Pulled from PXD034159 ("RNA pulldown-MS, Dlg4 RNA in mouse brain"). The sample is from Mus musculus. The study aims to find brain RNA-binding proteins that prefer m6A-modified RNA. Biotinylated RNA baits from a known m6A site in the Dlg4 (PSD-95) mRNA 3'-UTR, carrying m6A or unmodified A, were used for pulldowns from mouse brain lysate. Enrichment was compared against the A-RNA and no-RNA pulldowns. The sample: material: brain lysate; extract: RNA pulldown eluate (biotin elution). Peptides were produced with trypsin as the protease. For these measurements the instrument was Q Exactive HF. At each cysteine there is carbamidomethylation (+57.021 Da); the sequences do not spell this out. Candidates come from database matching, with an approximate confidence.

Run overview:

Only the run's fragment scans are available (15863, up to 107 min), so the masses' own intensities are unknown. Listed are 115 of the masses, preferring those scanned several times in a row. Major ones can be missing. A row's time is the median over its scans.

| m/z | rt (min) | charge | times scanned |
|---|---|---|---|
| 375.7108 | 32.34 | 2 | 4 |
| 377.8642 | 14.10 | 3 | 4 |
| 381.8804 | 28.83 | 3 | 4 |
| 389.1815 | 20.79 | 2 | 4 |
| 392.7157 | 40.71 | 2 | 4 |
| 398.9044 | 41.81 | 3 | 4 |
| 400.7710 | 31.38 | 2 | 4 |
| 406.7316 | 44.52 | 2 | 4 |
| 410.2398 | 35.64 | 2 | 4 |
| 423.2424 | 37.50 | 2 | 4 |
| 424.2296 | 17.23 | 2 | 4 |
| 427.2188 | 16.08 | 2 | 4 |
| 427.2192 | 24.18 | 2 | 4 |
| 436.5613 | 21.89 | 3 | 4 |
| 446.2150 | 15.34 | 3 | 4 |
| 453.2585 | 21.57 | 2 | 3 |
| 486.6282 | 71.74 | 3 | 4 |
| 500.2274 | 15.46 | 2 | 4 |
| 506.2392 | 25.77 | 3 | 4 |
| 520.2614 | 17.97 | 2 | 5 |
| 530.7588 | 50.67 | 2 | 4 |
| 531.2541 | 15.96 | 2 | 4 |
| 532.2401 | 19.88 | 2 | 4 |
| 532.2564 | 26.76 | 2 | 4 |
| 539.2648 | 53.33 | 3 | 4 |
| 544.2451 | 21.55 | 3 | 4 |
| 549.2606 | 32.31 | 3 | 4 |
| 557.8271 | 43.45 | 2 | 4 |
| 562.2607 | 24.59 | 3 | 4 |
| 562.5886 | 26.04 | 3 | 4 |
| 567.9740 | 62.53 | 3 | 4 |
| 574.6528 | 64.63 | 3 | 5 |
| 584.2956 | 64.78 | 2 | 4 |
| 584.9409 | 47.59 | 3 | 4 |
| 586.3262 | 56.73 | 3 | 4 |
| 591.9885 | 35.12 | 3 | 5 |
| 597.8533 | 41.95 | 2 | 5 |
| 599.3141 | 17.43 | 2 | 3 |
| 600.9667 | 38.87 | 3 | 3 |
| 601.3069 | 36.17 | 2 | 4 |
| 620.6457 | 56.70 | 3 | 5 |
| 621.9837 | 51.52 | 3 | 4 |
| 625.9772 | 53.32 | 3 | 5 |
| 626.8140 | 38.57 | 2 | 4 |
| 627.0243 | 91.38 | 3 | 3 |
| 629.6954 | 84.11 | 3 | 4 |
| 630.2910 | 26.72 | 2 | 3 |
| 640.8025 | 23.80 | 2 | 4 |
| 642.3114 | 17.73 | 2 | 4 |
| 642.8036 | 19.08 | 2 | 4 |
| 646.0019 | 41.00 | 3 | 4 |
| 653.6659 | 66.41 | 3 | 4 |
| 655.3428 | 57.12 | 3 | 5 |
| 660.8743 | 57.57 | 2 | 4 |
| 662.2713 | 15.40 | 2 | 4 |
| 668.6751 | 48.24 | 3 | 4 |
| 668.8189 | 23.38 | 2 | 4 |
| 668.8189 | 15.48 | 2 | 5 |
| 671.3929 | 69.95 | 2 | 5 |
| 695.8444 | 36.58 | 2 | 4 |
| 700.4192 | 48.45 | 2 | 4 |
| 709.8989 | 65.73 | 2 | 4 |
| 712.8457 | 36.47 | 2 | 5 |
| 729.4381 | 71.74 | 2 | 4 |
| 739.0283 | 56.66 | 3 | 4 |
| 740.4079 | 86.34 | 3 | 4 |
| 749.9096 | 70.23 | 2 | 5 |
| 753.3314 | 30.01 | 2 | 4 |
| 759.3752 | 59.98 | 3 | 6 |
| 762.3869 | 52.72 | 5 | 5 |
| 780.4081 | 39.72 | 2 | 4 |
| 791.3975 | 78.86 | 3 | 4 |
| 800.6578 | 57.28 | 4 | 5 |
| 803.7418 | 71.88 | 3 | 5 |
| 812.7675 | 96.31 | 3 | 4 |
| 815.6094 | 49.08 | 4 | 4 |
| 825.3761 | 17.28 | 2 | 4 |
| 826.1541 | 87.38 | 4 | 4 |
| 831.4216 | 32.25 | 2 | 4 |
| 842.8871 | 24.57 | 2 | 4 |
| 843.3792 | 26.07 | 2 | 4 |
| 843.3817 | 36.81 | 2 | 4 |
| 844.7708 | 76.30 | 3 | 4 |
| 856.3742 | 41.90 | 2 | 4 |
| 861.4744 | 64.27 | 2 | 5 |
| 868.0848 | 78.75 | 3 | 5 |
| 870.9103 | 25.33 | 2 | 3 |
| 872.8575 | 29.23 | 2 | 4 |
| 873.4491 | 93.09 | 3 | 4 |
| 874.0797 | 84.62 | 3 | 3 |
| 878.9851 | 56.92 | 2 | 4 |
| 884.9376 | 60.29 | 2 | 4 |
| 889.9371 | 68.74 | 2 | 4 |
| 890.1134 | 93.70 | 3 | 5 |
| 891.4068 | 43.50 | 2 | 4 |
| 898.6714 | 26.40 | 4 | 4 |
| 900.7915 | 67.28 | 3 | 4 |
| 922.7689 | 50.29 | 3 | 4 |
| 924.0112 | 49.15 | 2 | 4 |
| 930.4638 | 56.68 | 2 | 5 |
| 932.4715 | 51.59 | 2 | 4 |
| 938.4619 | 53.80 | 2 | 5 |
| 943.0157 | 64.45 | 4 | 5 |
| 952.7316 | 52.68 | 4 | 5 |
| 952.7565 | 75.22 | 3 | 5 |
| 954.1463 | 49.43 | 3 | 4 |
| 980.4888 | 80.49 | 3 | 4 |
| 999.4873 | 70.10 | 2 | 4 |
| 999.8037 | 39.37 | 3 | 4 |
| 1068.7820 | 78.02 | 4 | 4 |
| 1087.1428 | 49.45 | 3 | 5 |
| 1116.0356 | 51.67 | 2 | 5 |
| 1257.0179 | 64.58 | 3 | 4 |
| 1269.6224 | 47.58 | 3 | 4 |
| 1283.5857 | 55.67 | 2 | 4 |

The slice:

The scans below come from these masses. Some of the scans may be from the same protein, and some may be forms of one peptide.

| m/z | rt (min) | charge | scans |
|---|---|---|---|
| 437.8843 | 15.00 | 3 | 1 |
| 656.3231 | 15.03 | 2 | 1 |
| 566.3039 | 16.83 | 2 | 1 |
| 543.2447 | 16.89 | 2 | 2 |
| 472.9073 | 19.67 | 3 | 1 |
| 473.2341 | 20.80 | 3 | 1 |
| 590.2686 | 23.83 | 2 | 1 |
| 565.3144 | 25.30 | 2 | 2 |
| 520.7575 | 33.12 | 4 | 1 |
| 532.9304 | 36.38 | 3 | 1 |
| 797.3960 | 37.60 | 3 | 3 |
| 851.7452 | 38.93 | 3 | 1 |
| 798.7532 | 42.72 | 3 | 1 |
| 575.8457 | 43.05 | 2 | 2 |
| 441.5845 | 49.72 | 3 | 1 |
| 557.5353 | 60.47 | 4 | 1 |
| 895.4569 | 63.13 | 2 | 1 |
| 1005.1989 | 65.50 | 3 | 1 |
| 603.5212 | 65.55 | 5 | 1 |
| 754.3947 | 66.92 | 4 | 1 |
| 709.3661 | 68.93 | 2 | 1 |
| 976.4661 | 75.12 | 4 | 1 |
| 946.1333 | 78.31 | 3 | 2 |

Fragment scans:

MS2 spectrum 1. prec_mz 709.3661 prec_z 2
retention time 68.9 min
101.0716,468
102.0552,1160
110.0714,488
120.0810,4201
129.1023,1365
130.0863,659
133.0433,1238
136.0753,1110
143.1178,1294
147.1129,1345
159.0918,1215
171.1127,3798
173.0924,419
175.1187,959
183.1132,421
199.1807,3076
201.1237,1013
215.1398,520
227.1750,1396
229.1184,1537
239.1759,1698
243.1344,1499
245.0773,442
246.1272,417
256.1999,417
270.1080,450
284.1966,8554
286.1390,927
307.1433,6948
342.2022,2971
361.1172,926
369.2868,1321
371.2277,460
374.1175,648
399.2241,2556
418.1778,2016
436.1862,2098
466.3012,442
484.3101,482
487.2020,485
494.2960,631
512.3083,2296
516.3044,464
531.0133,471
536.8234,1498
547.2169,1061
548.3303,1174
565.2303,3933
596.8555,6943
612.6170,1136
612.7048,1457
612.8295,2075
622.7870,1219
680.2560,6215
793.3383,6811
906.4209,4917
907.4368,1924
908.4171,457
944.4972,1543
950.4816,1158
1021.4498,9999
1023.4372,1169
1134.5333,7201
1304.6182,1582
Ranking:
#1 LGILDLLDEECK (almost certain)
Protein: Unconventional myosin-Va (Myo5a, Q99104) (or a close relative)
Fragment assignments:
* 102.0552 = E immonium
* 129.1023 = y1-H2O
* 130.0863 = y1-NH3
* 133.0433 = C(cam) immonium
* 143.1178 = a2
* 147.1129 = y1
* 171.1127 = b2
* 199.1807 = int IL-CO
* 201.1237 = int LD-CO
* 227.1750 = int IL
* 229.1184 = int LD
* 245.0773 = int DE
* 256.1999 = a3
* 284.1966 = b3
* 307.1433 = y2
* 342.2022 = int ILD
* 374.1175 = int DEE
* 399.2241 = int GILD
* 418.1778 = y3-H2O
* 436.1862 = y3
* 484.3101 = a5
* 487.2020 = int LDEE
* 494.2960 = b5-H2O
* 512.3083 = b5
* 547.2169 = y4-H2O
* 565.2303 = y4
* 680.2560 = y5
* 793.3383 = y6
* 906.4209 = y7
* 1021.4498 = y8
* 1134.5333 = y9

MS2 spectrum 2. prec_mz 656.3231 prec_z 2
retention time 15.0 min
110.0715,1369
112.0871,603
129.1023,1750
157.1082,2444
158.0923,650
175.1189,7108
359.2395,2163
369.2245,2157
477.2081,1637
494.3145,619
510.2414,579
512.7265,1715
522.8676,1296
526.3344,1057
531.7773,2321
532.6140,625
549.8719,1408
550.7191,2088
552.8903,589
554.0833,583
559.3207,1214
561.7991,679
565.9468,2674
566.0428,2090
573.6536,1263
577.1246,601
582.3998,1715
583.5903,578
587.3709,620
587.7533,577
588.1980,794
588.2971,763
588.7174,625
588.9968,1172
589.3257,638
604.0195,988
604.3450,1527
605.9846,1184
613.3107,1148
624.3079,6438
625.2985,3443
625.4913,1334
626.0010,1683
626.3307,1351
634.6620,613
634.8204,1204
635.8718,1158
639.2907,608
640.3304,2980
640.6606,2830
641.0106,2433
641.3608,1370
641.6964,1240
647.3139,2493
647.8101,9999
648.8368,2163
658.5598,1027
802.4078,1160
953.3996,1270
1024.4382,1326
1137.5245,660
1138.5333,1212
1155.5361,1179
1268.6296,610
Ranking:
#1 RSHENEAEALR (almost certain)
Protein: Unconventional myosin-Va (Myo5a, Q99104)
Fragment assignments:
* 110.0715 = H immonium
* 112.0871 = R-NH3 immonium
* 157.1082 = y1-H2O
* 158.0923 = y1-NH3
* 175.1189 = y1
* 359.2395 = y3
* 477.2081 = b8^2
* 510.2414 = b4
* 512.7265 = b9^2
* 559.3207 = y5
* 647.3139 = precursor-H2O^2
* 647.8101 = precursor-NH3^2
* 802.4078 = y7
* 953.3996 = b8
* 1024.4382 = b9
* 1137.5245 = b10
* 1155.5361 = y10

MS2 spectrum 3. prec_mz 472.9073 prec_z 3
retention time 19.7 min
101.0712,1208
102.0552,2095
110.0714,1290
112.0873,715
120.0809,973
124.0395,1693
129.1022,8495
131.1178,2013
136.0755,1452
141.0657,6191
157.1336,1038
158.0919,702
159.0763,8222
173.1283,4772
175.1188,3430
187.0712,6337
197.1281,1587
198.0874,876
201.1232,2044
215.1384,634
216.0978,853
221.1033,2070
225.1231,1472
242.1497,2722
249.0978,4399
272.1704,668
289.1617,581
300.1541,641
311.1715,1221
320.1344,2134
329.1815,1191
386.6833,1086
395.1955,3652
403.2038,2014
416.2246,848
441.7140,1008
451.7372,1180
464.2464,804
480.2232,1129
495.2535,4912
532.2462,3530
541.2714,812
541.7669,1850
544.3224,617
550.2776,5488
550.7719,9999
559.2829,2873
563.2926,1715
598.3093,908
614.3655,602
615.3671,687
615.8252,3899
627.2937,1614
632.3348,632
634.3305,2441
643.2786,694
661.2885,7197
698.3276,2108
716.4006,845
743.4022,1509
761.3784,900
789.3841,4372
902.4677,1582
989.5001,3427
Ranking:
#1 GEIQSLKEENNR (almost certain)
Protein: Unconventional myosin-Va (Myo5a, Q99104)
Fragment assignments:
* 101.0712 = Q immonium
* 102.0552 = E immonium
* 112.0873 = R-NH3 immonium
* 158.0919 = y1-NH3
* 159.0763 = a2
* 173.1283 = int SL-CO
* 175.1188 = y1
* 187.0712 = b2
* 198.0874 = int QS-H2O
* 201.1232 = int SL
* 216.0978 = int QS
* 242.1497 = int IQ
* 289.1617 = y2
* 300.1541 = b3
* 311.1715 = int IQS-H2O
* 329.1815 = int IQS
* 386.6833 = y6-NH3^2
* 395.1955 = y6^2
* 403.2038 = y3
* 451.7372 = y7^2
* 495.2535 = y8^2
* 532.2462 = y4
* 550.2776 = y9-H2O^2
* 550.7719 = y9-NH3^2
* 559.2829 = y9^2
* 615.8252 = y10^2
* 643.2786 = y5-H2O
* 661.2885 = y5
* 789.3841 = y6
* 902.4677 = y7
* 989.5001 = y8

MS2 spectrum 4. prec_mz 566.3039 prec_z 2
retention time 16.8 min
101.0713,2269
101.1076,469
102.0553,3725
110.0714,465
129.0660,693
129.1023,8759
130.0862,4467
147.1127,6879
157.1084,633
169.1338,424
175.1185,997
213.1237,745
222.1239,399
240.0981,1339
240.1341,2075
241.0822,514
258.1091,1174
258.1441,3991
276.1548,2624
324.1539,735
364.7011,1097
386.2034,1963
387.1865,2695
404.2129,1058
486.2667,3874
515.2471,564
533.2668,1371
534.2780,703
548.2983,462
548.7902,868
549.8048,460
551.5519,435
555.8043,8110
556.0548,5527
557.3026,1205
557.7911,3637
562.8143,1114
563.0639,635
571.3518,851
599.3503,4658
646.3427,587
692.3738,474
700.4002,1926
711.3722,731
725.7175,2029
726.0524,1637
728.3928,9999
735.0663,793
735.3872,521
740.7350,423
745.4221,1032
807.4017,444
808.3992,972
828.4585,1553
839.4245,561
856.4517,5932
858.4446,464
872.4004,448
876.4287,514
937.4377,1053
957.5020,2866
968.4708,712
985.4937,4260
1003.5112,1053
Ranking:
#1 RVTELEQEK (almost certain)
Protein: Unconventional myosin-Va (Myo5a, Q99104)
Fragment assignments:
* 101.0713 = Q immonium
* 101.1076 = K immonium
* 102.0553 = E immonium
* 129.1023 = y1-H2O
* 130.0862 = y1-NH3
* 147.1127 = y1
* 240.0981 = int EQ-H2O
* 258.1091 = int EQ
* 258.1441 = y2-H2O
* 276.1548 = y2
* 364.7011 = b6^2
* 386.2034 = y3-H2O
* 387.1865 = y3-NH3
* 404.2129 = y3
* 486.2667 = b4
* 515.2471 = y4-H2O
* 557.3026 = precursor-H2O^2
* 557.7911 = precursor-NH3^2
* 571.3518 = a5
* 599.3503 = b5
* 646.3427 = y5
* 700.4002 = a6
* 711.3722 = b6-NH3
* 728.3928 = b6
* 828.4585 = a7
* 839.4245 = b7-NH3
* 856.4517 = b7
* 876.4287 = y7
* 957.5020 = a8
* 968.4708 = b8-NH3
* 985.4937 = b8

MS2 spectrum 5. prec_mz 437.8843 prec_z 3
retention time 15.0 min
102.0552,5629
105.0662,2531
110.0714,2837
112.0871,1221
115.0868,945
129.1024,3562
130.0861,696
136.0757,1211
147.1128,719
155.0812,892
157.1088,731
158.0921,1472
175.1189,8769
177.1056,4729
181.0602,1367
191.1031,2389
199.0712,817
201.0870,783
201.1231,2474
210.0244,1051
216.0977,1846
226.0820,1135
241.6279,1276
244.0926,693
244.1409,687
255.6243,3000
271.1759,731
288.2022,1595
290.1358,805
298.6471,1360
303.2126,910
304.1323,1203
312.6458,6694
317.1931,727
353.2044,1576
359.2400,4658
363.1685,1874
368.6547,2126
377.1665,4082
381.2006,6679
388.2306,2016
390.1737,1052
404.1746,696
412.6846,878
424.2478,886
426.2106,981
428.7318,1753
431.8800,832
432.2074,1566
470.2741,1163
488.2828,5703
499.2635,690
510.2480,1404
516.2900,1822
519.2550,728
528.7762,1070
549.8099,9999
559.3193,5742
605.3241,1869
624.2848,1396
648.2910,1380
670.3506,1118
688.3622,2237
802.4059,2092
Same neutral mass as scan 2, in a different charge state and at about the same time. Shared peaks include that scan's y1, y3, y5 and y7.
Ranking:
#1 RSHENEAEALR (almost certain)
Protein: Unconventional myosin-Va (Myo5a, Q99104)
Fragment assignments:
* 102.0552 = E immonium
* 110.0714 = H immonium
* 112.0871 = R-NH3 immonium
* 157.1088 = y1-H2O
* 158.0921 = y1-NH3
* 175.1189 = y1
* 191.1031 = b3^2
* 201.0870 = int EA
* 216.0977 = int EN-CO
* 226.0820 = int EN-H2O
* 244.0926 = int EN
* 244.1409 = b2
* 255.6243 = b4^2
* 271.1759 = y2-NH3
* 288.2022 = y2
* 304.1323 = b5-NH3^2
* 312.6458 = b5^2
* 353.2044 = a3
* 359.2400 = y3
* 368.6547 = b6-NH3^2
* 377.1665 = b6^2
* 381.2006 = b3
* 404.1746 = b7-NH3^2
* 412.6846 = b7^2
* 431.8800 = precursor-H2O^3
* 432.2074 = precursor-NH3^3
* 470.2741 = y4-H2O
* 488.2828 = y4
* 559.3193 = y5
* 624.2848 = b5
* 670.3506 = y6-H2O
* 688.3622 = y6
* 802.4059 = y7

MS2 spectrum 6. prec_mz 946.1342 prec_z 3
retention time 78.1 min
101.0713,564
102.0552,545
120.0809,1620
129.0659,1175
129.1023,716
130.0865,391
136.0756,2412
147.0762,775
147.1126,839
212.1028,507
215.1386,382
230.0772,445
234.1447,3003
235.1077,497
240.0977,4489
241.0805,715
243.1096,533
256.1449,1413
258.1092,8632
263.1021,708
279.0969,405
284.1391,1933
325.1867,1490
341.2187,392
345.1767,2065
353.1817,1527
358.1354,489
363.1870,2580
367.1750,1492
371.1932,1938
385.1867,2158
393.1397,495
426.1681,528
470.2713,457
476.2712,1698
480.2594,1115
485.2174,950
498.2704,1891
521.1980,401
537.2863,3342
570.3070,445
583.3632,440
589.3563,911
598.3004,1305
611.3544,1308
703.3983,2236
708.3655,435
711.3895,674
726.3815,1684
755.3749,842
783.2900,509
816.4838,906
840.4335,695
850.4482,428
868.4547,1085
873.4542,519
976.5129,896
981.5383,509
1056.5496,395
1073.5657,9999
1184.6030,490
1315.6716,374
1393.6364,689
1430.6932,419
Ranking:
#1 EQIPWTLIDFYDNQPCINLIESK (almost certain)
Protein: Unconventional myosin-Va (Myo5a, Q99104)
Fragment assignments:
* 101.0713 = Q immonium
* 102.0552 = a1
* 120.0809 = F immonium
* 129.1023 = y1-H2O
* 130.0865 = y1-NH3
* 136.0756 = Y immonium
* 147.1126 = y1
* 215.1386 = int TL
* 230.0772 = int DN
* 234.1447 = y2
* 235.1077 = int DF-CO
* 240.0977 = b2-H2O
* 241.0805 = b2-NH3
* 243.1096 = int NQ
* 256.1449 = int PW-CO
* 258.1092 = b2
* 263.1021 = int DF
* 279.0969 = int YD
* 284.1391 = int PW
* 341.2187 = int INL
* 345.1767 = y3-H2O
* 353.1817 = b3-H2O
* 358.1354 = int DNQ
* 363.1870 = y3
* 367.1750 = int PWT-H2O
* 371.1932 = b3
* 385.1867 = int PWT
* 393.1397 = int YDN
* 426.1681 = int DFY
* 476.2712 = y4
* 485.2174 = int PCIN
* 498.2704 = int IPWT
* 521.1980 = int YDNQ
* 537.2863 = y9^2
* 589.3563 = y5
* 598.3004 = int PCINL
* 611.3544 = int PWTLI
* 703.3983 = y6
* 711.3895 = int PCINLI
* 726.3815 = int PWTLID
* 755.3749 = b6
* 816.4838 = y7
* 850.4482 = b7-H2O
* 868.4547 = b7
* 976.5129 = y8
* 981.5383 = b8
* 1073.5657 = y9
* 1184.6030 = y10-NH3
* 1315.6716 = y11
* 1430.6932 = y12

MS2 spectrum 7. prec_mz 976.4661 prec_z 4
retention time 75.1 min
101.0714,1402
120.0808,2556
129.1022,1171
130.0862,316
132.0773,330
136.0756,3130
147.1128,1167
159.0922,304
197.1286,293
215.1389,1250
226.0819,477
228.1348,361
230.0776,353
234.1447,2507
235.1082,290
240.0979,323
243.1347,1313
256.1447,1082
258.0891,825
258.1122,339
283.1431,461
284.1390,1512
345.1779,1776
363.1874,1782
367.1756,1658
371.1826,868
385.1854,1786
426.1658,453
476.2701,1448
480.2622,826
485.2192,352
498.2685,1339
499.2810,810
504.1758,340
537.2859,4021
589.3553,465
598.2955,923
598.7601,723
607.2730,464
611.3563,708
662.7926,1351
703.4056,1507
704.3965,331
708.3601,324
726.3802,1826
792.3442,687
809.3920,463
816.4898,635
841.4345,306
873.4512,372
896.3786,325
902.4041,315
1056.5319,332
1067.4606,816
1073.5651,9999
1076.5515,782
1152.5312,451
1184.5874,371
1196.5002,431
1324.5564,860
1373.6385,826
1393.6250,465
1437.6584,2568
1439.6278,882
Relative to scan 6, the neutral mass is about 1066.45 Da heavier. Recurring here: scan 6's y2, y3, y4, y5, y6, y7, y9 and y9^2. Moved by the same mass: that scan's b2 to 1324.5564 (b10 here), b3 to 1437.6584 (b11 here).
Ranking:
#1 LEQEEYM(ox)KEQIPWTLIDFYDNQPCINLIESK (highly likely)
Protein: Unconventional myosin-Va (Myo5a, Q99104)
Fragment assignments:
* 101.0714 = Q immonium
* 120.0808 = F immonium
* 129.1022 = y1-H2O
* 130.0862 = y1-NH3
* 136.0756 = Y immonium
* 147.1128 = y1
* 159.0922 = W immonium
* 215.1389 = a2
* 228.1348 = int IN
* 230.0776 = int DN
* 234.1447 = y2
* 243.1347 = b2
* 256.1447 = int PW-CO
* 258.0891 = int PC
* 284.1390 = int PW
* 345.1779 = y3-H2O
* 363.1874 = y3
* 367.1756 = int PWT-H2O
* 385.1854 = int PWT
* 426.1658 = int DFY
* 476.2701 = y4
* 485.2192 = int PCIN
* 498.2685 = int IPWT
* 537.2859 = y9^2
* 589.3553 = y5
* 598.7601 = b9^2
* 611.3563 = int PWTLI
* 662.7926 = b10^2
* 703.4056 = y6
* 726.3802 = int PWTLID
* 792.3442 = b6
* 816.4898 = y7
* 902.4041 = b14-H2O^2
* 1056.5319 = y9-NH3
* 1067.4606 = b8
* 1073.5651 = y9
* 1184.5874 = y10-NH3
* 1196.5002 = b9
* 1324.5564 = b10
* 1437.6584 = b11

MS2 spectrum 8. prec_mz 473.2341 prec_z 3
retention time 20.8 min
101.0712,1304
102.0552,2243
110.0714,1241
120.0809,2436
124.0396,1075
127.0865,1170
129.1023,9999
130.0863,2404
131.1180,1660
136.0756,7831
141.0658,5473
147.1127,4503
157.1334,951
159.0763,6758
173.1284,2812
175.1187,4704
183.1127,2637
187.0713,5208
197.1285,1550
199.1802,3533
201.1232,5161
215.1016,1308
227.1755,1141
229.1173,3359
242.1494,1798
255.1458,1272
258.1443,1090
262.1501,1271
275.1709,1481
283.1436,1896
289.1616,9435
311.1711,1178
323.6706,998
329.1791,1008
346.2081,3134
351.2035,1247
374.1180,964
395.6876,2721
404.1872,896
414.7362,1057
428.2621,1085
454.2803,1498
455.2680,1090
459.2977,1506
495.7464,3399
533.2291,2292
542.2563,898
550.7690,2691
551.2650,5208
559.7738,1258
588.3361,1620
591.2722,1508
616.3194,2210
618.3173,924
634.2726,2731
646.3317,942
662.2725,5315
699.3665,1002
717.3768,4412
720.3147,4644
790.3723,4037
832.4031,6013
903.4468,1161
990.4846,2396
Against scan 3, the neutral mass is about 0.98 Da heavier. Shared peaks include that scan's b2, y1 and y2. Shifted by that mass, divided by the ion's charge: scan 3's y3 to 404.1872, y4 to 533.2291, y5 to 662.2725, y6 to 790.3723, y6^2 to 395.6876.
Ranking:
#1 GEIQSLKEEN(deam)NR (highly likely)
#2 GEIQSLKEENN(deam)R (less likely)
The site of the modification is ambiguous.
Protein: Unconventional myosin-Va (Myo5a, Q99104)
Fragment assignments, taking the likeliest candidate:
* 101.0712 = Q immonium
* 102.0552 = E immonium
* 159.0763 = a2
* 175.1187 = y1
* 187.0713 = b2
* 289.1616 = y2
* 311.1711 = int IQS-H2O
* 329.1791 = int IQS
* 374.1180 = int EEN(deam)
* 395.6876 = y6^2
* 404.1872 = y3
* 495.7464 = y8^2
* 533.2291 = y4
* 550.7690 = y9-H2O^2
* 551.2650 = y9-NH3^2
* 559.7738 = y9^2
* 616.3194 = y10^2
* 662.2725 = y5
* 790.3723 = y6
* 903.4468 = y7
* 990.4846 = y8

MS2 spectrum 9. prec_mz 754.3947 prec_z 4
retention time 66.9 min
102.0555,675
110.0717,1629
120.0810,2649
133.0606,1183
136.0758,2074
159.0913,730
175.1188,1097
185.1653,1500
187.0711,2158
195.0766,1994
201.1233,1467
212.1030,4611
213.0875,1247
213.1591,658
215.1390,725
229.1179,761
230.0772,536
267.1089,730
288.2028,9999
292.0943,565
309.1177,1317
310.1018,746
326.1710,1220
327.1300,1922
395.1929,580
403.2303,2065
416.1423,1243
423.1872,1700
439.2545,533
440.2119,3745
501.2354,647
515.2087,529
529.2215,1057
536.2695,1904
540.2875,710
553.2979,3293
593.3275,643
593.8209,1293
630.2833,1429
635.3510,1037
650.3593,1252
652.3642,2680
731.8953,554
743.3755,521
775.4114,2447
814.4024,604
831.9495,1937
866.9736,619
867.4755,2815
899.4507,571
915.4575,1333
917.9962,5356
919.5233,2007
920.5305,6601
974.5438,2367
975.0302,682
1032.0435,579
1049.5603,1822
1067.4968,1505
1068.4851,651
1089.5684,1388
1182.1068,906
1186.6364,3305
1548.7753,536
Ranking:
#1 NPDILVGENDLTALSYLHEPAVLHN(deam)LR (almost certain)
Protein: Unconventional myosin-Va (Myo5a, Q99104)
Fragment assignments:
* 102.0555 = E immonium
* 110.0717 = H immonium
* 136.0758 = Y immonium
* 175.1188 = y1
* 185.1653 = int LV-CO
* 187.0711 = int GE
* 195.0766 = b2-NH3
* 201.1233 = int LS
* 212.1030 = b2
* 213.0875 = int PD
* 213.1591 = int LV
* 215.1390 = int LT
* 229.1179 = int DI
* 230.0772 = int ND
* 267.1089 = int HE
* 288.2028 = y2
* 309.1177 = b3-H2O
* 310.1018 = b3-NH3
* 326.1710 = int PDI
* 327.1300 = b3
* 403.2303 = y3
* 416.1423 = int GEND
* 423.1872 = b4-NH3
* 439.2545 = int PDIL
* 440.2119 = b4
* 536.2695 = b5-NH3
* 540.2875 = y4
* 553.2979 = b5
* 593.8209 = y10^2
* 650.3593 = y11^2
* 652.3642 = b6
* 731.8953 = y12^2
* 775.4114 = y13^2
* 831.9495 = y14^2
* 867.4755 = y15^2
* 917.9962 = y16^2
* 920.5305 = y8
* 974.5438 = y17^2
* 1032.0435 = y18^2
* 1049.5603 = y9
* 1067.4968 = b10
* 1182.1068 = y21^2
* 1186.6364 = y10

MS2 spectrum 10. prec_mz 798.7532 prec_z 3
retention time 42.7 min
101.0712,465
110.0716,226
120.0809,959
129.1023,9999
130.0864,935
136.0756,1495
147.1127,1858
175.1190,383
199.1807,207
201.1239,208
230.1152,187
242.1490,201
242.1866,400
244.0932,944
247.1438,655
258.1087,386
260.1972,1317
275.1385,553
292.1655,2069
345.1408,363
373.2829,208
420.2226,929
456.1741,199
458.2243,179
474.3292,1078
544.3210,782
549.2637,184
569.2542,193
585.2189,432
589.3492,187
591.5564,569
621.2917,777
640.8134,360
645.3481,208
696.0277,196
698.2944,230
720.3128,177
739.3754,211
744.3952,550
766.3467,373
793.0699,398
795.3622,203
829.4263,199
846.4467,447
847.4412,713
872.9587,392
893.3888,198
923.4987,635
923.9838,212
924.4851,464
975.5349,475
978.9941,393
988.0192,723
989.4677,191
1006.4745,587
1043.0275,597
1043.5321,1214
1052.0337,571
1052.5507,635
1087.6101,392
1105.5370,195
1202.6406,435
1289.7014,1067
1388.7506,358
Ranking:
#1 YKQETDQLVSNLKEEN(deam)TLLK (almost certain)
Protein: Unconventional myosin-Va (Myo5a, Q99104)
Fragment assignments:
* 101.0712 = Q immonium
* 129.1023 = y1-H2O
* 130.0864 = y1-NH3
* 136.0756 = Y immonium
* 147.1127 = y1
* 230.1152 = int QE-CO
* 242.1490 = int QL
* 242.1866 = y2-H2O
* 244.0932 = int DQ
* 258.1087 = int QE
* 260.1972 = y2
* 275.1385 = b4^2
* 292.1655 = b2
* 345.1408 = int TDQ
* 373.2829 = y3
* 420.2226 = b3
* 458.2243 = int TDQL
* 474.3292 = y4
* 549.2637 = b4
* 589.3492 = y5
* 645.3481 = y11^2
* 744.3952 = y19^3
* 793.0699 = precursor-NH3^3
* 829.4263 = y7-H2O
* 847.4412 = y7
* 872.9587 = y15^2
* 893.3888 = b7
* 923.4987 = y16^2
* 975.5349 = y8
* 978.9941 = y17-H2O^2
* 988.0192 = y17^2
* 989.4677 = b8-NH3
* 1006.4745 = b8
* 1043.0275 = y18-H2O^2
* 1043.5321 = y18-NH3^2
* 1052.0337 = y18^2
* 1105.5370 = b9
* 1202.6406 = y10
* 1289.7014 = y11
* 1388.7506 = y12

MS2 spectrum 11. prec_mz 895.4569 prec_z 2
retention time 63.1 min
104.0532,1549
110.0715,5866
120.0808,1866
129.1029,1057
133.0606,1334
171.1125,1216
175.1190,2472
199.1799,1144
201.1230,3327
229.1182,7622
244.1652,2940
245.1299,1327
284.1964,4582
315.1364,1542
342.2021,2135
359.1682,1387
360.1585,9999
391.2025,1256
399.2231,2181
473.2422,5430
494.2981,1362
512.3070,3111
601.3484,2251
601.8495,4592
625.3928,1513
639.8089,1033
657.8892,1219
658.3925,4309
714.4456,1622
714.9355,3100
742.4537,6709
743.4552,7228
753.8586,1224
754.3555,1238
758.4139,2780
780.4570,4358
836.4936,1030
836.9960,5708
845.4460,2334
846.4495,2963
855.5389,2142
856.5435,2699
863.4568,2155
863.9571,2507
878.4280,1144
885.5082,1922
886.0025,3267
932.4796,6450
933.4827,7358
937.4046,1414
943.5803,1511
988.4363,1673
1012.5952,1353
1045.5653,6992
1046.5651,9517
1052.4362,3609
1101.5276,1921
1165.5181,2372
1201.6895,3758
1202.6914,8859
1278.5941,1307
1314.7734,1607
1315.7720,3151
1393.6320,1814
Compared with scan 1, this peptide measures about 372.18 Da heavier. Shared peaks include that scan's b2, b3 and b5. Shifted by that mass: scan 1's y4 to 937.4046 (y7 here), y5 to 1052.4362 (y8 here), y6 to 1165.5181 (y9 here), y7 to 1278.5941 (y10 here), y8 to 1393.6320 (y11 here).
Ranking:
#1 LGILDLLDEECKM(ox)PK (almost certain)
Protein: Unconventional myosin-Va (Myo5a, Q99104)
Fragment assignments:
* 104.0532 = M immonium
* 129.1029 = y1-H2O
* 171.1125 = b2
* 244.1652 = y2
* 284.1964 = b3
* 391.2025 = y3
* 494.2981 = b5-H2O
* 512.3070 = b5
* 625.3928 = b6
* 639.8089 = y10^2
* 753.8586 = y12^2
* 754.3555 = y12^2 iso1
* 863.4568 = precursor-CH4SO^2
* 863.9571 = precursor-CH4SO^2 iso1
* 937.4046 = y7
* 988.4363 = y8-CH4SO
* 1052.4362 = y8
* 1101.5276 = y9-CH4SO
* 1165.5181 = y9
* 1278.5941 = y10
* 1393.6320 = y11

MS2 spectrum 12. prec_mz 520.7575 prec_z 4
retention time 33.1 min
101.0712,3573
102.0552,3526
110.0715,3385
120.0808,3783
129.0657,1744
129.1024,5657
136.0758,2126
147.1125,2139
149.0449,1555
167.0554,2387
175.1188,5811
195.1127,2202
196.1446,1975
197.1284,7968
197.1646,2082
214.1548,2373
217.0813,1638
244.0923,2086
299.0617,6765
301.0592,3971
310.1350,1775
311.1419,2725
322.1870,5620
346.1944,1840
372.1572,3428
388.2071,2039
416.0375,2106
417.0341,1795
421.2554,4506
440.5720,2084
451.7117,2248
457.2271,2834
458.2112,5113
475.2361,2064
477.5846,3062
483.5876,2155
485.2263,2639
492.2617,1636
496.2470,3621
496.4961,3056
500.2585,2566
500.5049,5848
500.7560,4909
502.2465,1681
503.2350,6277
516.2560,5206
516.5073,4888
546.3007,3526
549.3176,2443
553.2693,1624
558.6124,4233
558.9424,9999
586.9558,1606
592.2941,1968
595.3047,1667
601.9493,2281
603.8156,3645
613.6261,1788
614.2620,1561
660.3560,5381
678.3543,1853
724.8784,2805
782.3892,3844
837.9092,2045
Ranking:
#1 QLM(ox)QDELDRKEEQVFR (almost certain)
Protein: Unconventional myosin-Va (Myo5a, Q99104)
Fragment assignments:
* 101.0712 = a1
* 102.0552 = E immonium
* 120.0808 = F immonium
* 175.1188 = y1
* 214.1548 = a2
* 322.1870 = y2
* 372.1572 = b3-NH3
* 421.2554 = y3
* 440.5720 = y10^3
* 483.5876 = y11^3
* 516.2560 = precursor-H2O^4
* 516.5073 = precursor-NH3^4
* 546.3007 = y8^2
* 549.3176 = y4
* 586.9558 = b14^3
* 595.3047 = y9-NH3^2
* 603.8156 = y9^2
* 613.6261 = y14^3
* 614.2620 = b5-H2O
* 660.3560 = y10^2
* 678.3543 = y5
* 724.8784 = y11^2
* 782.3892 = y12^2
* 837.9092 = y13-NH3^2

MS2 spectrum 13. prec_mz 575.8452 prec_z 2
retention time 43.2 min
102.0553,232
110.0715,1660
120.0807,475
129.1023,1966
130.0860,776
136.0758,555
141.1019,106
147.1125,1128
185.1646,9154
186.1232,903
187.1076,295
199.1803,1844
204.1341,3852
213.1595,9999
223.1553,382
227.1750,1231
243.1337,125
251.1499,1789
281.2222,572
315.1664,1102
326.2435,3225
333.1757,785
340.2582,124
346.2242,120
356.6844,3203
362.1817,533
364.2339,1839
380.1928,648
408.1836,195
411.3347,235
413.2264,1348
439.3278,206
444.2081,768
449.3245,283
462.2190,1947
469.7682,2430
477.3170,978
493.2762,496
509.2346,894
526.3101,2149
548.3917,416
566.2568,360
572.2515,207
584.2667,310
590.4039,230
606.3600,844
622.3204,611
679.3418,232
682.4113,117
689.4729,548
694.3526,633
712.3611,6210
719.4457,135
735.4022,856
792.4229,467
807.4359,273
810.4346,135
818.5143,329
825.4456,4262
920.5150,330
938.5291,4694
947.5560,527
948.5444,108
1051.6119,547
Ranking:
#1 VLLLHLEEGK (almost certain)
Protein: Unconventional myosin-Va (Myo5a, Q99104)
Fragment assignments:
* 102.0553 = E immonium
* 110.0715 = H immonium
* 129.1023 = y1-H2O
* 130.0860 = y1-NH3
* 147.1125 = y1
* 185.1646 = a2
* 186.1232 = y2-H2O
* 187.1076 = y2-NH3
* 199.1803 = int LL-CO
* 204.1341 = y2
* 213.1595 = b2
* 223.1553 = int LH-CO
* 227.1750 = int LL
* 243.1337 = int LE
* 251.1499 = int LH
* 315.1664 = y3-H2O
* 326.2435 = b3
* 333.1757 = y3
* 340.2582 = int LLL
* 356.6844 = y6^2
* 362.1817 = int HLE-H2O
* 364.2339 = int LLH
* 380.1928 = int HLE
* 411.3347 = a4
* 413.2264 = y7^2
* 439.3278 = b4
* 444.2081 = y4-H2O
* 462.2190 = y4
* 469.7682 = y8^2
* 477.3170 = int LLLH
* 493.2762 = int LHLE
* 509.2346 = int HLEE
* 526.3101 = y9^2
* 689.4729 = b6
* 694.3526 = y6-H2O
* 712.3611 = y6
* 807.4359 = y7-H2O
* 818.5143 = b7
* 825.4456 = y7
* 920.5150 = y8-H2O
* 938.5291 = y8
* 947.5560 = b8
* 1051.6119 = y9

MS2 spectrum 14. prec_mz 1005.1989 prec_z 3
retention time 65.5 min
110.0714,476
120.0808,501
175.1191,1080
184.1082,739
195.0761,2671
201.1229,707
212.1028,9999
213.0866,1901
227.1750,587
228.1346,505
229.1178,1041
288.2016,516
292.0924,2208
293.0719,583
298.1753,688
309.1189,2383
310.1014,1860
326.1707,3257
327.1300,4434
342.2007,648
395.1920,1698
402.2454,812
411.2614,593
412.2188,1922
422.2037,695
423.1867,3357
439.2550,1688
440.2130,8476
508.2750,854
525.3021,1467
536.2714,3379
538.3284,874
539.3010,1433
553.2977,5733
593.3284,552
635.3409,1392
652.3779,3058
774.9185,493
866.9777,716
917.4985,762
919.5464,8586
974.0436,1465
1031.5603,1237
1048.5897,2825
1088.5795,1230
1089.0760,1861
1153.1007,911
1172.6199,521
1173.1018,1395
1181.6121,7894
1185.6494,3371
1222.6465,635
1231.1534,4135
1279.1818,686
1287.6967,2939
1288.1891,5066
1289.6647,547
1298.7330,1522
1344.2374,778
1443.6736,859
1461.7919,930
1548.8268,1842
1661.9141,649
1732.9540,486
Compared with scan 9, the neutral mass is about 0.97 Da lighter. Shared peaks include scan 9's b2, b3, b4, b5, y1 and y2. Moved by the same mass: that scan's y3 to 402.2454, y4 to 539.3010, y8 to 919.5464, y9 to 1048.5897, y10 to 1185.6494.
Ranking:
#1 NPDILVGENDLTALSYLHEPAVLHNLR (almost certain)
Protein: Unconventional myosin-Va (Myo5a, Q99104)
Fragment assignments:
* 110.0714 = H immonium
* 175.1191 = y1
* 184.1082 = a2
* 195.0761 = b2-NH3
* 201.1229 = int LS
* 212.1028 = b2
* 213.0866 = int PD
* 227.1750 = int IL
* 228.1346 = int NL
* 229.1178 = int DI
* 288.2016 = y2
* 309.1189 = b3-H2O
* 310.1014 = b3-NH3
* 326.1707 = int PDI
* 327.1300 = b3
* 342.2007 = int DIL
* 402.2454 = y3
* 412.2188 = a4
* 422.2037 = b4-H2O
* 423.1867 = b4-NH3
* 439.2550 = int PDIL
* 440.2130 = b4
* 525.3021 = a5
* 536.2714 = b5-NH3
* 539.3010 = y4
* 553.2977 = b5
* 593.3284 = y10^2
* 635.3409 = b6-NH3
* 774.9185 = y13^2
* 866.9777 = y15^2
* 917.4985 = y16^2
* 919.5464 = y8
* 974.0436 = y17^2
* 1031.5603 = y18^2
* 1048.5897 = y9
* 1088.5795 = y19^2
* 1089.0760 = y19^2 iso1
* 1153.1007 = y20^2
* 1185.6494 = y10
* 1231.1534 = y22^2
* 1279.1818 = y23-NH3^2
* 1287.6967 = y23^2
* 1288.1891 = y23^2 iso1
* 1298.7330 = y11
* 1344.2374 = y24^2
* 1461.7919 = y12
* 1548.8268 = y13
* 1661.9141 = y14
* 1732.9540 = y15

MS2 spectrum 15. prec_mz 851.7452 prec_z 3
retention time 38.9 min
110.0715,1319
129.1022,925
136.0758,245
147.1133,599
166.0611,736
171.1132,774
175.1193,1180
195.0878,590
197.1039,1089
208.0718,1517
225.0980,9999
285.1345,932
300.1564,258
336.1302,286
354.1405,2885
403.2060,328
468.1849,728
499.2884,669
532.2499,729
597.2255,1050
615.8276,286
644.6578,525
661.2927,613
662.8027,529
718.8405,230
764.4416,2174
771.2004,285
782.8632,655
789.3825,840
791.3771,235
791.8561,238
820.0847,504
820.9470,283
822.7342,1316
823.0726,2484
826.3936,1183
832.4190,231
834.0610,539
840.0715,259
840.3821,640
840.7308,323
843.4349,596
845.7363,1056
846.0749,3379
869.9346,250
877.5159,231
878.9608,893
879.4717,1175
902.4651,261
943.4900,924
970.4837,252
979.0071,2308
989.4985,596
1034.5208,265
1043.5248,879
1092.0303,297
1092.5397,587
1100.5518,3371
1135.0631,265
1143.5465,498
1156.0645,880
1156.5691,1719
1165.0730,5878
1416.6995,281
Relative to scan 3, this peptide measures about 1136.51 Da heavier. Shared peaks include scan 3's y1, y3, y4, y5, y6, y7, y8 and y10^2.
Ranking:
#1 SHENEAEALRGEIQSLKEENNR (almost certain)
Protein: Unconventional myosin-Va (Myo5a, Q99104)
Fragment assignments:
* 110.0715 = H immonium
* 175.1193 = y1
* 197.1039 = a2
* 225.0980 = b2
* 300.1564 = int GEI
* 336.1302 = b3-H2O
* 354.1405 = b3
* 403.2060 = y3
* 468.1849 = b4
* 532.2499 = y4
* 597.2255 = b5
* 615.8276 = y10^2
* 661.2927 = y5
* 718.8405 = b13^2
* 782.8632 = b14^2
* 789.3825 = y6
* 822.7342 = y21^3
* 823.0726 = y21^3 iso1
* 826.3936 = b15^2
* 843.4349 = y14^2
* 845.7363 = precursor-H2O^3
* 846.0749 = precursor-NH3^3
* 878.9608 = y15^2
* 902.4651 = y7
* 943.4900 = y16^2
* 970.4837 = y17-NH3^2
* 979.0071 = y17^2
* 989.4985 = y8
* 1034.5208 = y18-H2O^2
* 1043.5248 = y18^2
* 1092.0303 = y19-NH3^2
* 1092.5397 = y19-NH3^2 iso1
* 1100.5518 = y19^2
* 1156.0645 = y20-H2O^2
* 1156.5691 = y20-NH3^2
* 1165.0730 = y20^2
* 1416.6995 = y12

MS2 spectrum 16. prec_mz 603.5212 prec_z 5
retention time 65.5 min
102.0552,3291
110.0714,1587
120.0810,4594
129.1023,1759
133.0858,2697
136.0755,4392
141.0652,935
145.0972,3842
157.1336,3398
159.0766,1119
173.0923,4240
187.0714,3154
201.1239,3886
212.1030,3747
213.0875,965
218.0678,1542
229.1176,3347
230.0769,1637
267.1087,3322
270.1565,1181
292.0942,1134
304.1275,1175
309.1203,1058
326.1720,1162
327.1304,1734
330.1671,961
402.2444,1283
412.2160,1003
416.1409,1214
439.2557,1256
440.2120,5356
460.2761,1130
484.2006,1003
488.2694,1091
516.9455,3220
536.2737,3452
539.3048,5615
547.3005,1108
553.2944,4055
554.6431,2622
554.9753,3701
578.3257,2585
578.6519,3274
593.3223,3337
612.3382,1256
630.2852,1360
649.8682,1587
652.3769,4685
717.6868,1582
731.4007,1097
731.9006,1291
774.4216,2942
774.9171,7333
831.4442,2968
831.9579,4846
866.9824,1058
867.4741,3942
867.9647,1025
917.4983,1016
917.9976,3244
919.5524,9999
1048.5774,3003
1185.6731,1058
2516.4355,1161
Same neutral mass as scan 14, in a different charge state and at about the same time. Recurring here: that scan's y3, y4, y8, y9, y10^2, y13^2, y15^2 and y16^2.
Ranking:
#1 NPDILVGENDLTALSYLHEPAVLHNLR (almost certain)
Protein: Unconventional myosin-Va (Myo5a, Q99104)
Fragment assignments:
* 102.0552 = E immonium
* 110.0714 = H immonium
* 136.0755 = Y immonium
* 145.0972 = int TA-CO
* 159.0766 = int GE-CO
* 173.0923 = int TA
* 187.0714 = int GE
* 201.1239 = int LS
* 212.1030 = b2
* 213.0875 = int PD
* 229.1176 = int DI
* 230.0769 = int ND
* 267.1087 = int HE
* 270.1565 = y4^2
* 309.1203 = b3-H2O
* 326.1720 = int PDI
* 327.1304 = b3
* 330.1671 = int DLT
* 402.2444 = y3
* 412.2160 = a4
* 416.1409 = int GEND
* 439.2557 = int PDIL
* 440.2120 = b4
* 460.2761 = y8^2
* 516.9455 = y13^3
* 536.2737 = b5-NH3
* 539.3048 = y4
* 553.2944 = b5
* 554.6431 = y14^3
* 554.9753 = y14^3 iso1
* 578.3257 = y15^3
* 593.3223 = y10^2
* 649.8682 = y11^2
* 652.3769 = b6
* 731.4007 = y12^2
* 731.9006 = y12^2 iso1
* 774.9171 = y13^2
* 831.4442 = y14^2
* 866.9824 = y15^2
* 917.4983 = y16^2
* 919.5524 = y8
* 1048.5774 = y9

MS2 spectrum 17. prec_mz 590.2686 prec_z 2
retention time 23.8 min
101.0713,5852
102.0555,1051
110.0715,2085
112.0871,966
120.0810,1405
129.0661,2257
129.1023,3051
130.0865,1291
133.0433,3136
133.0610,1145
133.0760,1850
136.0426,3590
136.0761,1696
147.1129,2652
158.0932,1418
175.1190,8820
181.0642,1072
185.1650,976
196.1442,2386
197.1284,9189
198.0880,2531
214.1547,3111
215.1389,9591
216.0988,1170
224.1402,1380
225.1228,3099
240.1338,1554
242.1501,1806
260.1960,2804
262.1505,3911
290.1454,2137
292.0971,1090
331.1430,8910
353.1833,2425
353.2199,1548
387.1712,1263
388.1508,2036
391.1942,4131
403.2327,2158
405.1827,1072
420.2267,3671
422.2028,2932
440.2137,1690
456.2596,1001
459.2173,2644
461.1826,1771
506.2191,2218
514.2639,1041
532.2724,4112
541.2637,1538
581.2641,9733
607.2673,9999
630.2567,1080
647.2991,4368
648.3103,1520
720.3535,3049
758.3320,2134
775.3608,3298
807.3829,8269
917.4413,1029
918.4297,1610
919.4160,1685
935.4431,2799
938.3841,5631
Ranking:
#1 QLM(diox)QDELDR (highly likely)
Protein: Unconventional myosin-Va (Myo5a, Q99104)
Fragment assignments:
* 101.0713 = a1
* 102.0555 = E immonium
* 112.0871 = R-NH3 immonium
* 158.0932 = y1-NH3
* 175.1190 = y1
* 214.1547 = a2
* 224.1402 = b2-H2O
* 225.1228 = b2-NH3
* 242.1501 = b2
* 290.1454 = y2
* 387.1712 = b3-H2O
* 388.1508 = b3-NH3
* 403.2327 = y3
* 405.1827 = b3
* 461.1826 = y7-NH3^2
* 514.2639 = y4-H2O
* 532.2724 = y4
* 581.2641 = precursor-H2O^2
* 630.2567 = b5-H2O
* 647.2991 = y5
* 758.3320 = y6-NH3
* 775.3608 = y6
* 938.3841 = y7

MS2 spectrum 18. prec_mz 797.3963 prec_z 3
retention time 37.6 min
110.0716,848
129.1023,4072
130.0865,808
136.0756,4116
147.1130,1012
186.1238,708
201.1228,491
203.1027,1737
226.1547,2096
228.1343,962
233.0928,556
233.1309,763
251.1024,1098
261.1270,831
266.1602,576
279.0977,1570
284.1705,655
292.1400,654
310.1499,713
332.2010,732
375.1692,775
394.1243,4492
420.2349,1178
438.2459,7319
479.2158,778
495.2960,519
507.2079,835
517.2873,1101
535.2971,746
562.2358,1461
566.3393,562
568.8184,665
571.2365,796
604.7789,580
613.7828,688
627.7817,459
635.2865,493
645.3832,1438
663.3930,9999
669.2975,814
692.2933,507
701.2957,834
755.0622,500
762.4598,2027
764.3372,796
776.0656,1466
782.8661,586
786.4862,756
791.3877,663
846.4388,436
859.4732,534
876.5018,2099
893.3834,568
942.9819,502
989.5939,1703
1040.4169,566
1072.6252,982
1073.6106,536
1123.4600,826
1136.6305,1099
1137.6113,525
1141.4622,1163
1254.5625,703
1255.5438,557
Ranking:
#1 YDDLKEEM(ox)TLM(ox)LNVPKPGHK (almost certain)
Protein: Unconventional myosin-Va (Myo5a, Q99104)
Fragment assignments:
* 110.0716 = H immonium
* 129.1023 = y1-H2O
* 130.0865 = y1-NH3
* 136.0756 = Y immonium
* 147.1130 = y1
* 226.1547 = int PK
* 228.1343 = int LN
* 233.1309 = int LM(ox)-CO
* 251.1024 = a2
* 261.1270 = int LM(ox)
* 266.1602 = y2-H2O
* 279.0977 = b2
* 284.1705 = y2
* 292.1400 = int PGH
* 332.2010 = y6^2
* 375.1692 = int M(ox)LN
* 394.1243 = b3
* 420.2349 = y4-H2O
* 438.2459 = y4
* 479.2158 = a4
* 495.2960 = y9^2
* 507.2079 = b4
* 517.2873 = int PKPGH
* 562.2358 = b9-H2O^2
* 566.3393 = y5
* 568.8184 = y10^2
* 571.2365 = b9^2
* 627.7817 = b10^2
* 663.3930 = y6
* 692.2933 = b11-H2O^2
* 701.2957 = b11^2
* 762.4598 = y7
* 764.3372 = b6
* 776.0656 = precursor-CH4SO^3
* 791.3877 = precursor-H2O^3
* 859.4732 = y8-NH3
* 876.5018 = y8
* 893.3834 = b7
* 989.5939 = y9
* 1040.4169 = b8
* 1072.6252 = y10-CH4SO
* 1123.4600 = b9-H2O
* 1136.6305 = y10
* 1141.4622 = b9
* 1254.5625 = b10

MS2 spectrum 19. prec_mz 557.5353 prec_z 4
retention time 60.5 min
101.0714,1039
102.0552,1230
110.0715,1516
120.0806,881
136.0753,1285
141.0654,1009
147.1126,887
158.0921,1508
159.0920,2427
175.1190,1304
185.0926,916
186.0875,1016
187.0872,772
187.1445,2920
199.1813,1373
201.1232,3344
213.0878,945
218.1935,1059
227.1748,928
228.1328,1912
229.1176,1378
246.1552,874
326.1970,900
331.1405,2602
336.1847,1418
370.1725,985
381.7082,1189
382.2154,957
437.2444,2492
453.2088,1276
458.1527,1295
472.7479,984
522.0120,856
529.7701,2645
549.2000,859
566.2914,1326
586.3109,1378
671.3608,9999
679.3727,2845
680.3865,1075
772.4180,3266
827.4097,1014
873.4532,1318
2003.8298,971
Ranking:
#1 N(deam)SLHLLM(ox)ETLNATTPHYVR (highly likely)
Protein: Unconventional myosin-Va (Myo5a, Q99104)
Fragment assignments:
* 102.0552 = E immonium
* 110.0715 = H immonium
* 136.0753 = Y immonium
* 158.0921 = y1-NH3
* 175.1190 = y1
* 186.0875 = int NA
* 199.1813 = int LL-CO
* 201.1232 = int SL
* 227.1748 = int LL
* 228.1328 = int LN
* 336.1847 = y5^2
* 437.2444 = y3
* 453.2088 = b4
* 472.7479 = y8^2
* 529.7701 = y9^2
* 566.2914 = b5
* 586.3109 = y10^2
* 671.3608 = y5
* 679.3727 = b6
* 772.4180 = y6
* 827.4097 = b15^2
* 873.4532 = y7

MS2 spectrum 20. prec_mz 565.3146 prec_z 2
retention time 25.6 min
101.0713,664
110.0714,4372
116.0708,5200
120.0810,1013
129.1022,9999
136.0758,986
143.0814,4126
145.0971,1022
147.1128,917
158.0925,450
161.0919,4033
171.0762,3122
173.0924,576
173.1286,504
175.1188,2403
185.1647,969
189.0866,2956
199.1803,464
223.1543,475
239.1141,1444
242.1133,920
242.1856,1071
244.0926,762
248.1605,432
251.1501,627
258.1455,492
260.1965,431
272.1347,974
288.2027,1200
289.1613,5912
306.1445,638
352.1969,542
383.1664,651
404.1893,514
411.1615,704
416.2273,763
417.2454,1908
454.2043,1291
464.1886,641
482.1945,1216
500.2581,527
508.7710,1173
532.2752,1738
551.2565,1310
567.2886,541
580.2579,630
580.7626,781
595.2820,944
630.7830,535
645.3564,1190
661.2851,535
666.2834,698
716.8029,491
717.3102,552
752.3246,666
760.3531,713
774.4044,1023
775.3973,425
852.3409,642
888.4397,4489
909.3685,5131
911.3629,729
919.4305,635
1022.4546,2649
Ranking:
#1 LKNELN(deam)ELR (almost certain)
Protein: Unconventional myosin-Va (Myo5a, Q99104)
Fragment assignments:
* 158.0925 = y1-NH3
* 175.1188 = y1
* 242.1856 = b2
* 288.2027 = y2
* 417.2454 = y3
* 500.2581 = y8-NH3^2
* 508.7710 = y8^2
* 532.2752 = y4
* 645.3564 = y5
* 774.4044 = y6
* 888.4397 = y7

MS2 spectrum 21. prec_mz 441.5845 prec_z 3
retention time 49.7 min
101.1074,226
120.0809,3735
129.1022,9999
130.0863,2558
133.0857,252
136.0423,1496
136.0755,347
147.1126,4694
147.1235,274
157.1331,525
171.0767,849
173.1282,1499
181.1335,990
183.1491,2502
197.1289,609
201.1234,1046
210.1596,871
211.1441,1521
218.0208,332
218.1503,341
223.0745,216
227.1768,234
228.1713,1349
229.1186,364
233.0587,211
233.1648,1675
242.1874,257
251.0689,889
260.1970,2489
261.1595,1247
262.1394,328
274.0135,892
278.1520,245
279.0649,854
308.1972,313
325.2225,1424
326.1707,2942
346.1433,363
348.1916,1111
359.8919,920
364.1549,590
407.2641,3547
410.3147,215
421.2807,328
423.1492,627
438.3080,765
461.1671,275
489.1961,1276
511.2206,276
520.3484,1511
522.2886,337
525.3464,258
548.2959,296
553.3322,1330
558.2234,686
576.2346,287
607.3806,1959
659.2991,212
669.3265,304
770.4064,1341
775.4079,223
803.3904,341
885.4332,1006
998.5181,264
Ranking:
#1 KVPLDM(diox)SLFLK (highly likely)
Protein: Unconventional myosin-Va (Myo5a, Q99104)
Fragment assignments:
* 101.1074 = a1
* 120.0809 = F immonium
* 129.1022 = y1-H2O
* 130.0863 = y1-NH3
* 147.1126 = y1
* 173.1282 = int SL-CO
* 197.1289 = int VP
* 201.1234 = int SL
* 210.1596 = b2-H2O
* 211.1441 = b2-NH3
* 223.0745 = int M(diox)S-CO
* 228.1713 = b2
* 229.1186 = int LD
* 233.0587 = int M(diox)S-H2O
* 233.1648 = int LF-CO
* 242.1874 = y2-H2O
* 251.0689 = int M(diox)S
* 260.1970 = y2
* 261.1595 = int LF
* 279.0649 = int DM(diox)
* 308.1972 = b3-NH3
* 325.2225 = b3
* 326.1707 = int PLD
* 346.1433 = int M(diox)SL-H2O
* 348.1916 = int SLF
* 364.1549 = int M(diox)SL
* 407.2641 = y3
* 410.3147 = a4
* 421.2807 = b4-NH3
* 438.3080 = b4
* 511.2206 = int M(diox)SLF
* 520.3484 = y4
* 548.2959 = y9^2
* 553.3322 = b5
* 576.2346 = int PLDM(diox)S
* 607.3806 = y5
* 770.4064 = y6
* 803.3904 = b7
* 885.4332 = y7
* 998.5181 = y8

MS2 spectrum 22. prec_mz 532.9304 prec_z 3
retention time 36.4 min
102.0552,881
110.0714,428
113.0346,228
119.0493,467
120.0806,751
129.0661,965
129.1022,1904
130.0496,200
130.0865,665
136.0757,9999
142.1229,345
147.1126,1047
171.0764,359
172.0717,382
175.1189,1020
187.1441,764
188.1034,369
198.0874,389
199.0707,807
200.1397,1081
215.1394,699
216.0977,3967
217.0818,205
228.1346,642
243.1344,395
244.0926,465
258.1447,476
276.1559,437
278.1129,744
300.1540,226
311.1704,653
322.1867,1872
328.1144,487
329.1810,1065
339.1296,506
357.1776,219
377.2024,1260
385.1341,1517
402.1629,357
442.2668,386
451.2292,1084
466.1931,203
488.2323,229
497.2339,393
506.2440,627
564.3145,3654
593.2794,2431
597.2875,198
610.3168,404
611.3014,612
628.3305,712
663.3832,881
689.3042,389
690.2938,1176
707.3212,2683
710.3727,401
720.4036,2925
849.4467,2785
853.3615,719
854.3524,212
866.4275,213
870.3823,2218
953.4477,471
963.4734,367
Ranking:
#1 LTNLEGVYNSETEK (almost certain)
Protein: Unconventional myosin-Va (Myo5a, Q99104)
Fragment assignments:
* 102.0552 = E immonium
* 129.1022 = y1-H2O
* 130.0865 = y1-NH3
* 136.0757 = Y immonium
* 147.1126 = y1
* 187.1441 = a2
* 199.0707 = int SE-H2O
* 200.1397 = int NL-CO
* 215.1394 = b2
* 217.0818 = int SE
* 228.1346 = int NL
* 243.1344 = int LE
* 258.1447 = y2-H2O
* 276.1559 = y2
* 278.1129 = int YN
* 300.1540 = int LEG
* 311.1704 = b3-H2O
* 329.1810 = b3
* 357.1776 = int NLE
* 377.2024 = y3
* 442.2668 = b4
* 488.2323 = y4-H2O
* 506.2440 = y4
* 593.2794 = y5
* 610.3168 = b6-H2O
* 611.3014 = b6-NH3
* 628.3305 = b6
* 689.3042 = y6-H2O
* 690.2938 = y6-NH3
* 707.3212 = y6
* 710.3727 = b7-NH3
* 853.3615 = y7-NH3
* 870.3823 = y7
Likely also present: TNEGVIEFR (2+, m/z 532.77): y1 175.1189, b2 216.0977, y2 322.1867, b4 402.1629, y3 451.2292, y4 564.3145, y5 663.3832, y6 720.4036, y7 849.4467

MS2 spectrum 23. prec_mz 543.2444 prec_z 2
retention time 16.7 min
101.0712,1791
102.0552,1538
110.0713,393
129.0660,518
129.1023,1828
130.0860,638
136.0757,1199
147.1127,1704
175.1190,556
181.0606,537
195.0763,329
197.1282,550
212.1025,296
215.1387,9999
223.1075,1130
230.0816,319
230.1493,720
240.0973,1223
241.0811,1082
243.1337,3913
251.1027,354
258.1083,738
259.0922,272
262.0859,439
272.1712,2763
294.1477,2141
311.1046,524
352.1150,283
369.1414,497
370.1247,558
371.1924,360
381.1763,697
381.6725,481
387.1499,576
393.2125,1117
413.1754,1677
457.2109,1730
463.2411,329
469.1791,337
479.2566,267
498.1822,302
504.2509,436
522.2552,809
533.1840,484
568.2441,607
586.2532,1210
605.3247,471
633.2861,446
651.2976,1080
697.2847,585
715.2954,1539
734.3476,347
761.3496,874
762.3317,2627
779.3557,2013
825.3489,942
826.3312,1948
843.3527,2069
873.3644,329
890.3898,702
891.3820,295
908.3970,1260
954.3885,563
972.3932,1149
Ranking:
#1 LEQEEYM(ox)K (almost certain)
Protein: Unconventional myosin-Va (Myo5a, Q99104) (or a close relative)
Fragment assignments:
* 101.0712 = Q immonium
* 102.0552 = E immonium
* 129.1023 = y1-H2O
* 130.0860 = y1-NH3
* 136.0757 = Y immonium
* 147.1127 = y1
* 215.1387 = a2
* 230.1493 = y2-CH4SO
* 240.0973 = int EQ-H2O
* 241.0811 = int EE-H2O
* 243.1337 = b2
* 258.1083 = int EQ
* 259.0922 = int EE
* 294.1477 = y2
* 311.1046 = int YM(ox)
* 369.1414 = int EQE-H2O
* 371.1924 = b3
* 387.1499 = int EQE
* 393.2125 = y3-CH4SO
* 413.1754 = y6-H2O^2
* 457.2109 = y3
* 522.2552 = y4-CH4SO
* 568.2441 = y4-H2O
* 586.2532 = y4
* 651.2976 = y5-CH4SO
* 697.2847 = y5-H2O
* 715.2954 = y5
* 779.3557 = y6-CH4SO
* 825.3489 = y6-H2O
* 826.3312 = y6-NH3
* 843.3527 = y6
* 908.3970 = y7-CH4SO
* 954.3885 = y7-H2O
* 972.3932 = y7

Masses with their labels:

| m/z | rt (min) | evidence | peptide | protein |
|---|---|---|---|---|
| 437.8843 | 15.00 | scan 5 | RSHENEAEALR | Myo5a |
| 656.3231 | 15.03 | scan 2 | RSHENEAEALR | Myo5a |
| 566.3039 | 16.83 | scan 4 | RVTELEQEK | Myo5a |
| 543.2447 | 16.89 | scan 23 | LEQEEYM(ox)K | Myo5a (or a close relative) |
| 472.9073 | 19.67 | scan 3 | GEIQSLKEENNR | Myo5a |
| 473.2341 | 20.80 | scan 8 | GEIQSLKEEN(deam)NR (site uncertain) | Myo5a |
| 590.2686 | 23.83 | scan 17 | QLM(diox)QDELDR | Myo5a |
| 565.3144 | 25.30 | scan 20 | LKNELN(deam)ELR | Myo5a |
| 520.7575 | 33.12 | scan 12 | QLM(ox)QDELDRKEEQVFR | Myo5a |
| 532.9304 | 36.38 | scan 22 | LTNLEGVYNSETEK | Myo5a |
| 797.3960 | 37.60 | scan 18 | YDDLKEEM(ox)TLM(ox)LNVPKPGHK | Myo5a |
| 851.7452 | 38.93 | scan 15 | SHENEAEALRGEIQSLKEENNR | Myo5a |
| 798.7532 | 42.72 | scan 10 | YKQETDQLVSNLKEEN(deam)TLLK | Myo5a |
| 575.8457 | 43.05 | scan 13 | VLLLHLEEGK | Myo5a |
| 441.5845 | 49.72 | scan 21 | KVPLDM(diox)SLFLK | Myo5a |
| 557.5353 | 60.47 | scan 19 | N(deam)SLHLLM(ox)ETLNATTPHYVR | Myo5a |
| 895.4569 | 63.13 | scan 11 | LGILDLLDEECKM(ox)PK | Myo5a |
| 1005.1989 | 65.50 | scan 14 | NPDILVGENDLTALSYLHEPAVLHNLR | Myo5a |
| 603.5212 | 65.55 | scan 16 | NPDILVGENDLTALSYLHEPAVLHNLR | Myo5a |
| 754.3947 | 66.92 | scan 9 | NPDILVGENDLTALSYLHEPAVLHN(deam)LR | Myo5a |
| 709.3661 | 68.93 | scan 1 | LGILDLLDEECK | Myo5a (or a close relative) |
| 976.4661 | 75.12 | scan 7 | LEQEEYM(ox)KEQIPWTLIDFYDNQPCINLIESK | Myo5a |
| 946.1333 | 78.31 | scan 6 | EQIPWTLIDFYDNQPCINLIESK | Myo5a |

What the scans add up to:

- Scans 1, 2, 3, 4, 5, 6, 7, 8, 9, 10, 11, 12, 13, 14, 15, 16, 17, 18, 19, 20, 21, 22 and 23: 19 peptides of Unconventional myosin-Va (Myo5a, Q99104). These scans cover residues 37-46, 64-90, 472-517, 641-659, 950-963, 1016-1035, 1092-1111, 1147-1157, 1161-1185, 1218-1226 and 1331-1353 of its 1853 residues. 2 of the peptides could also come from a close relative.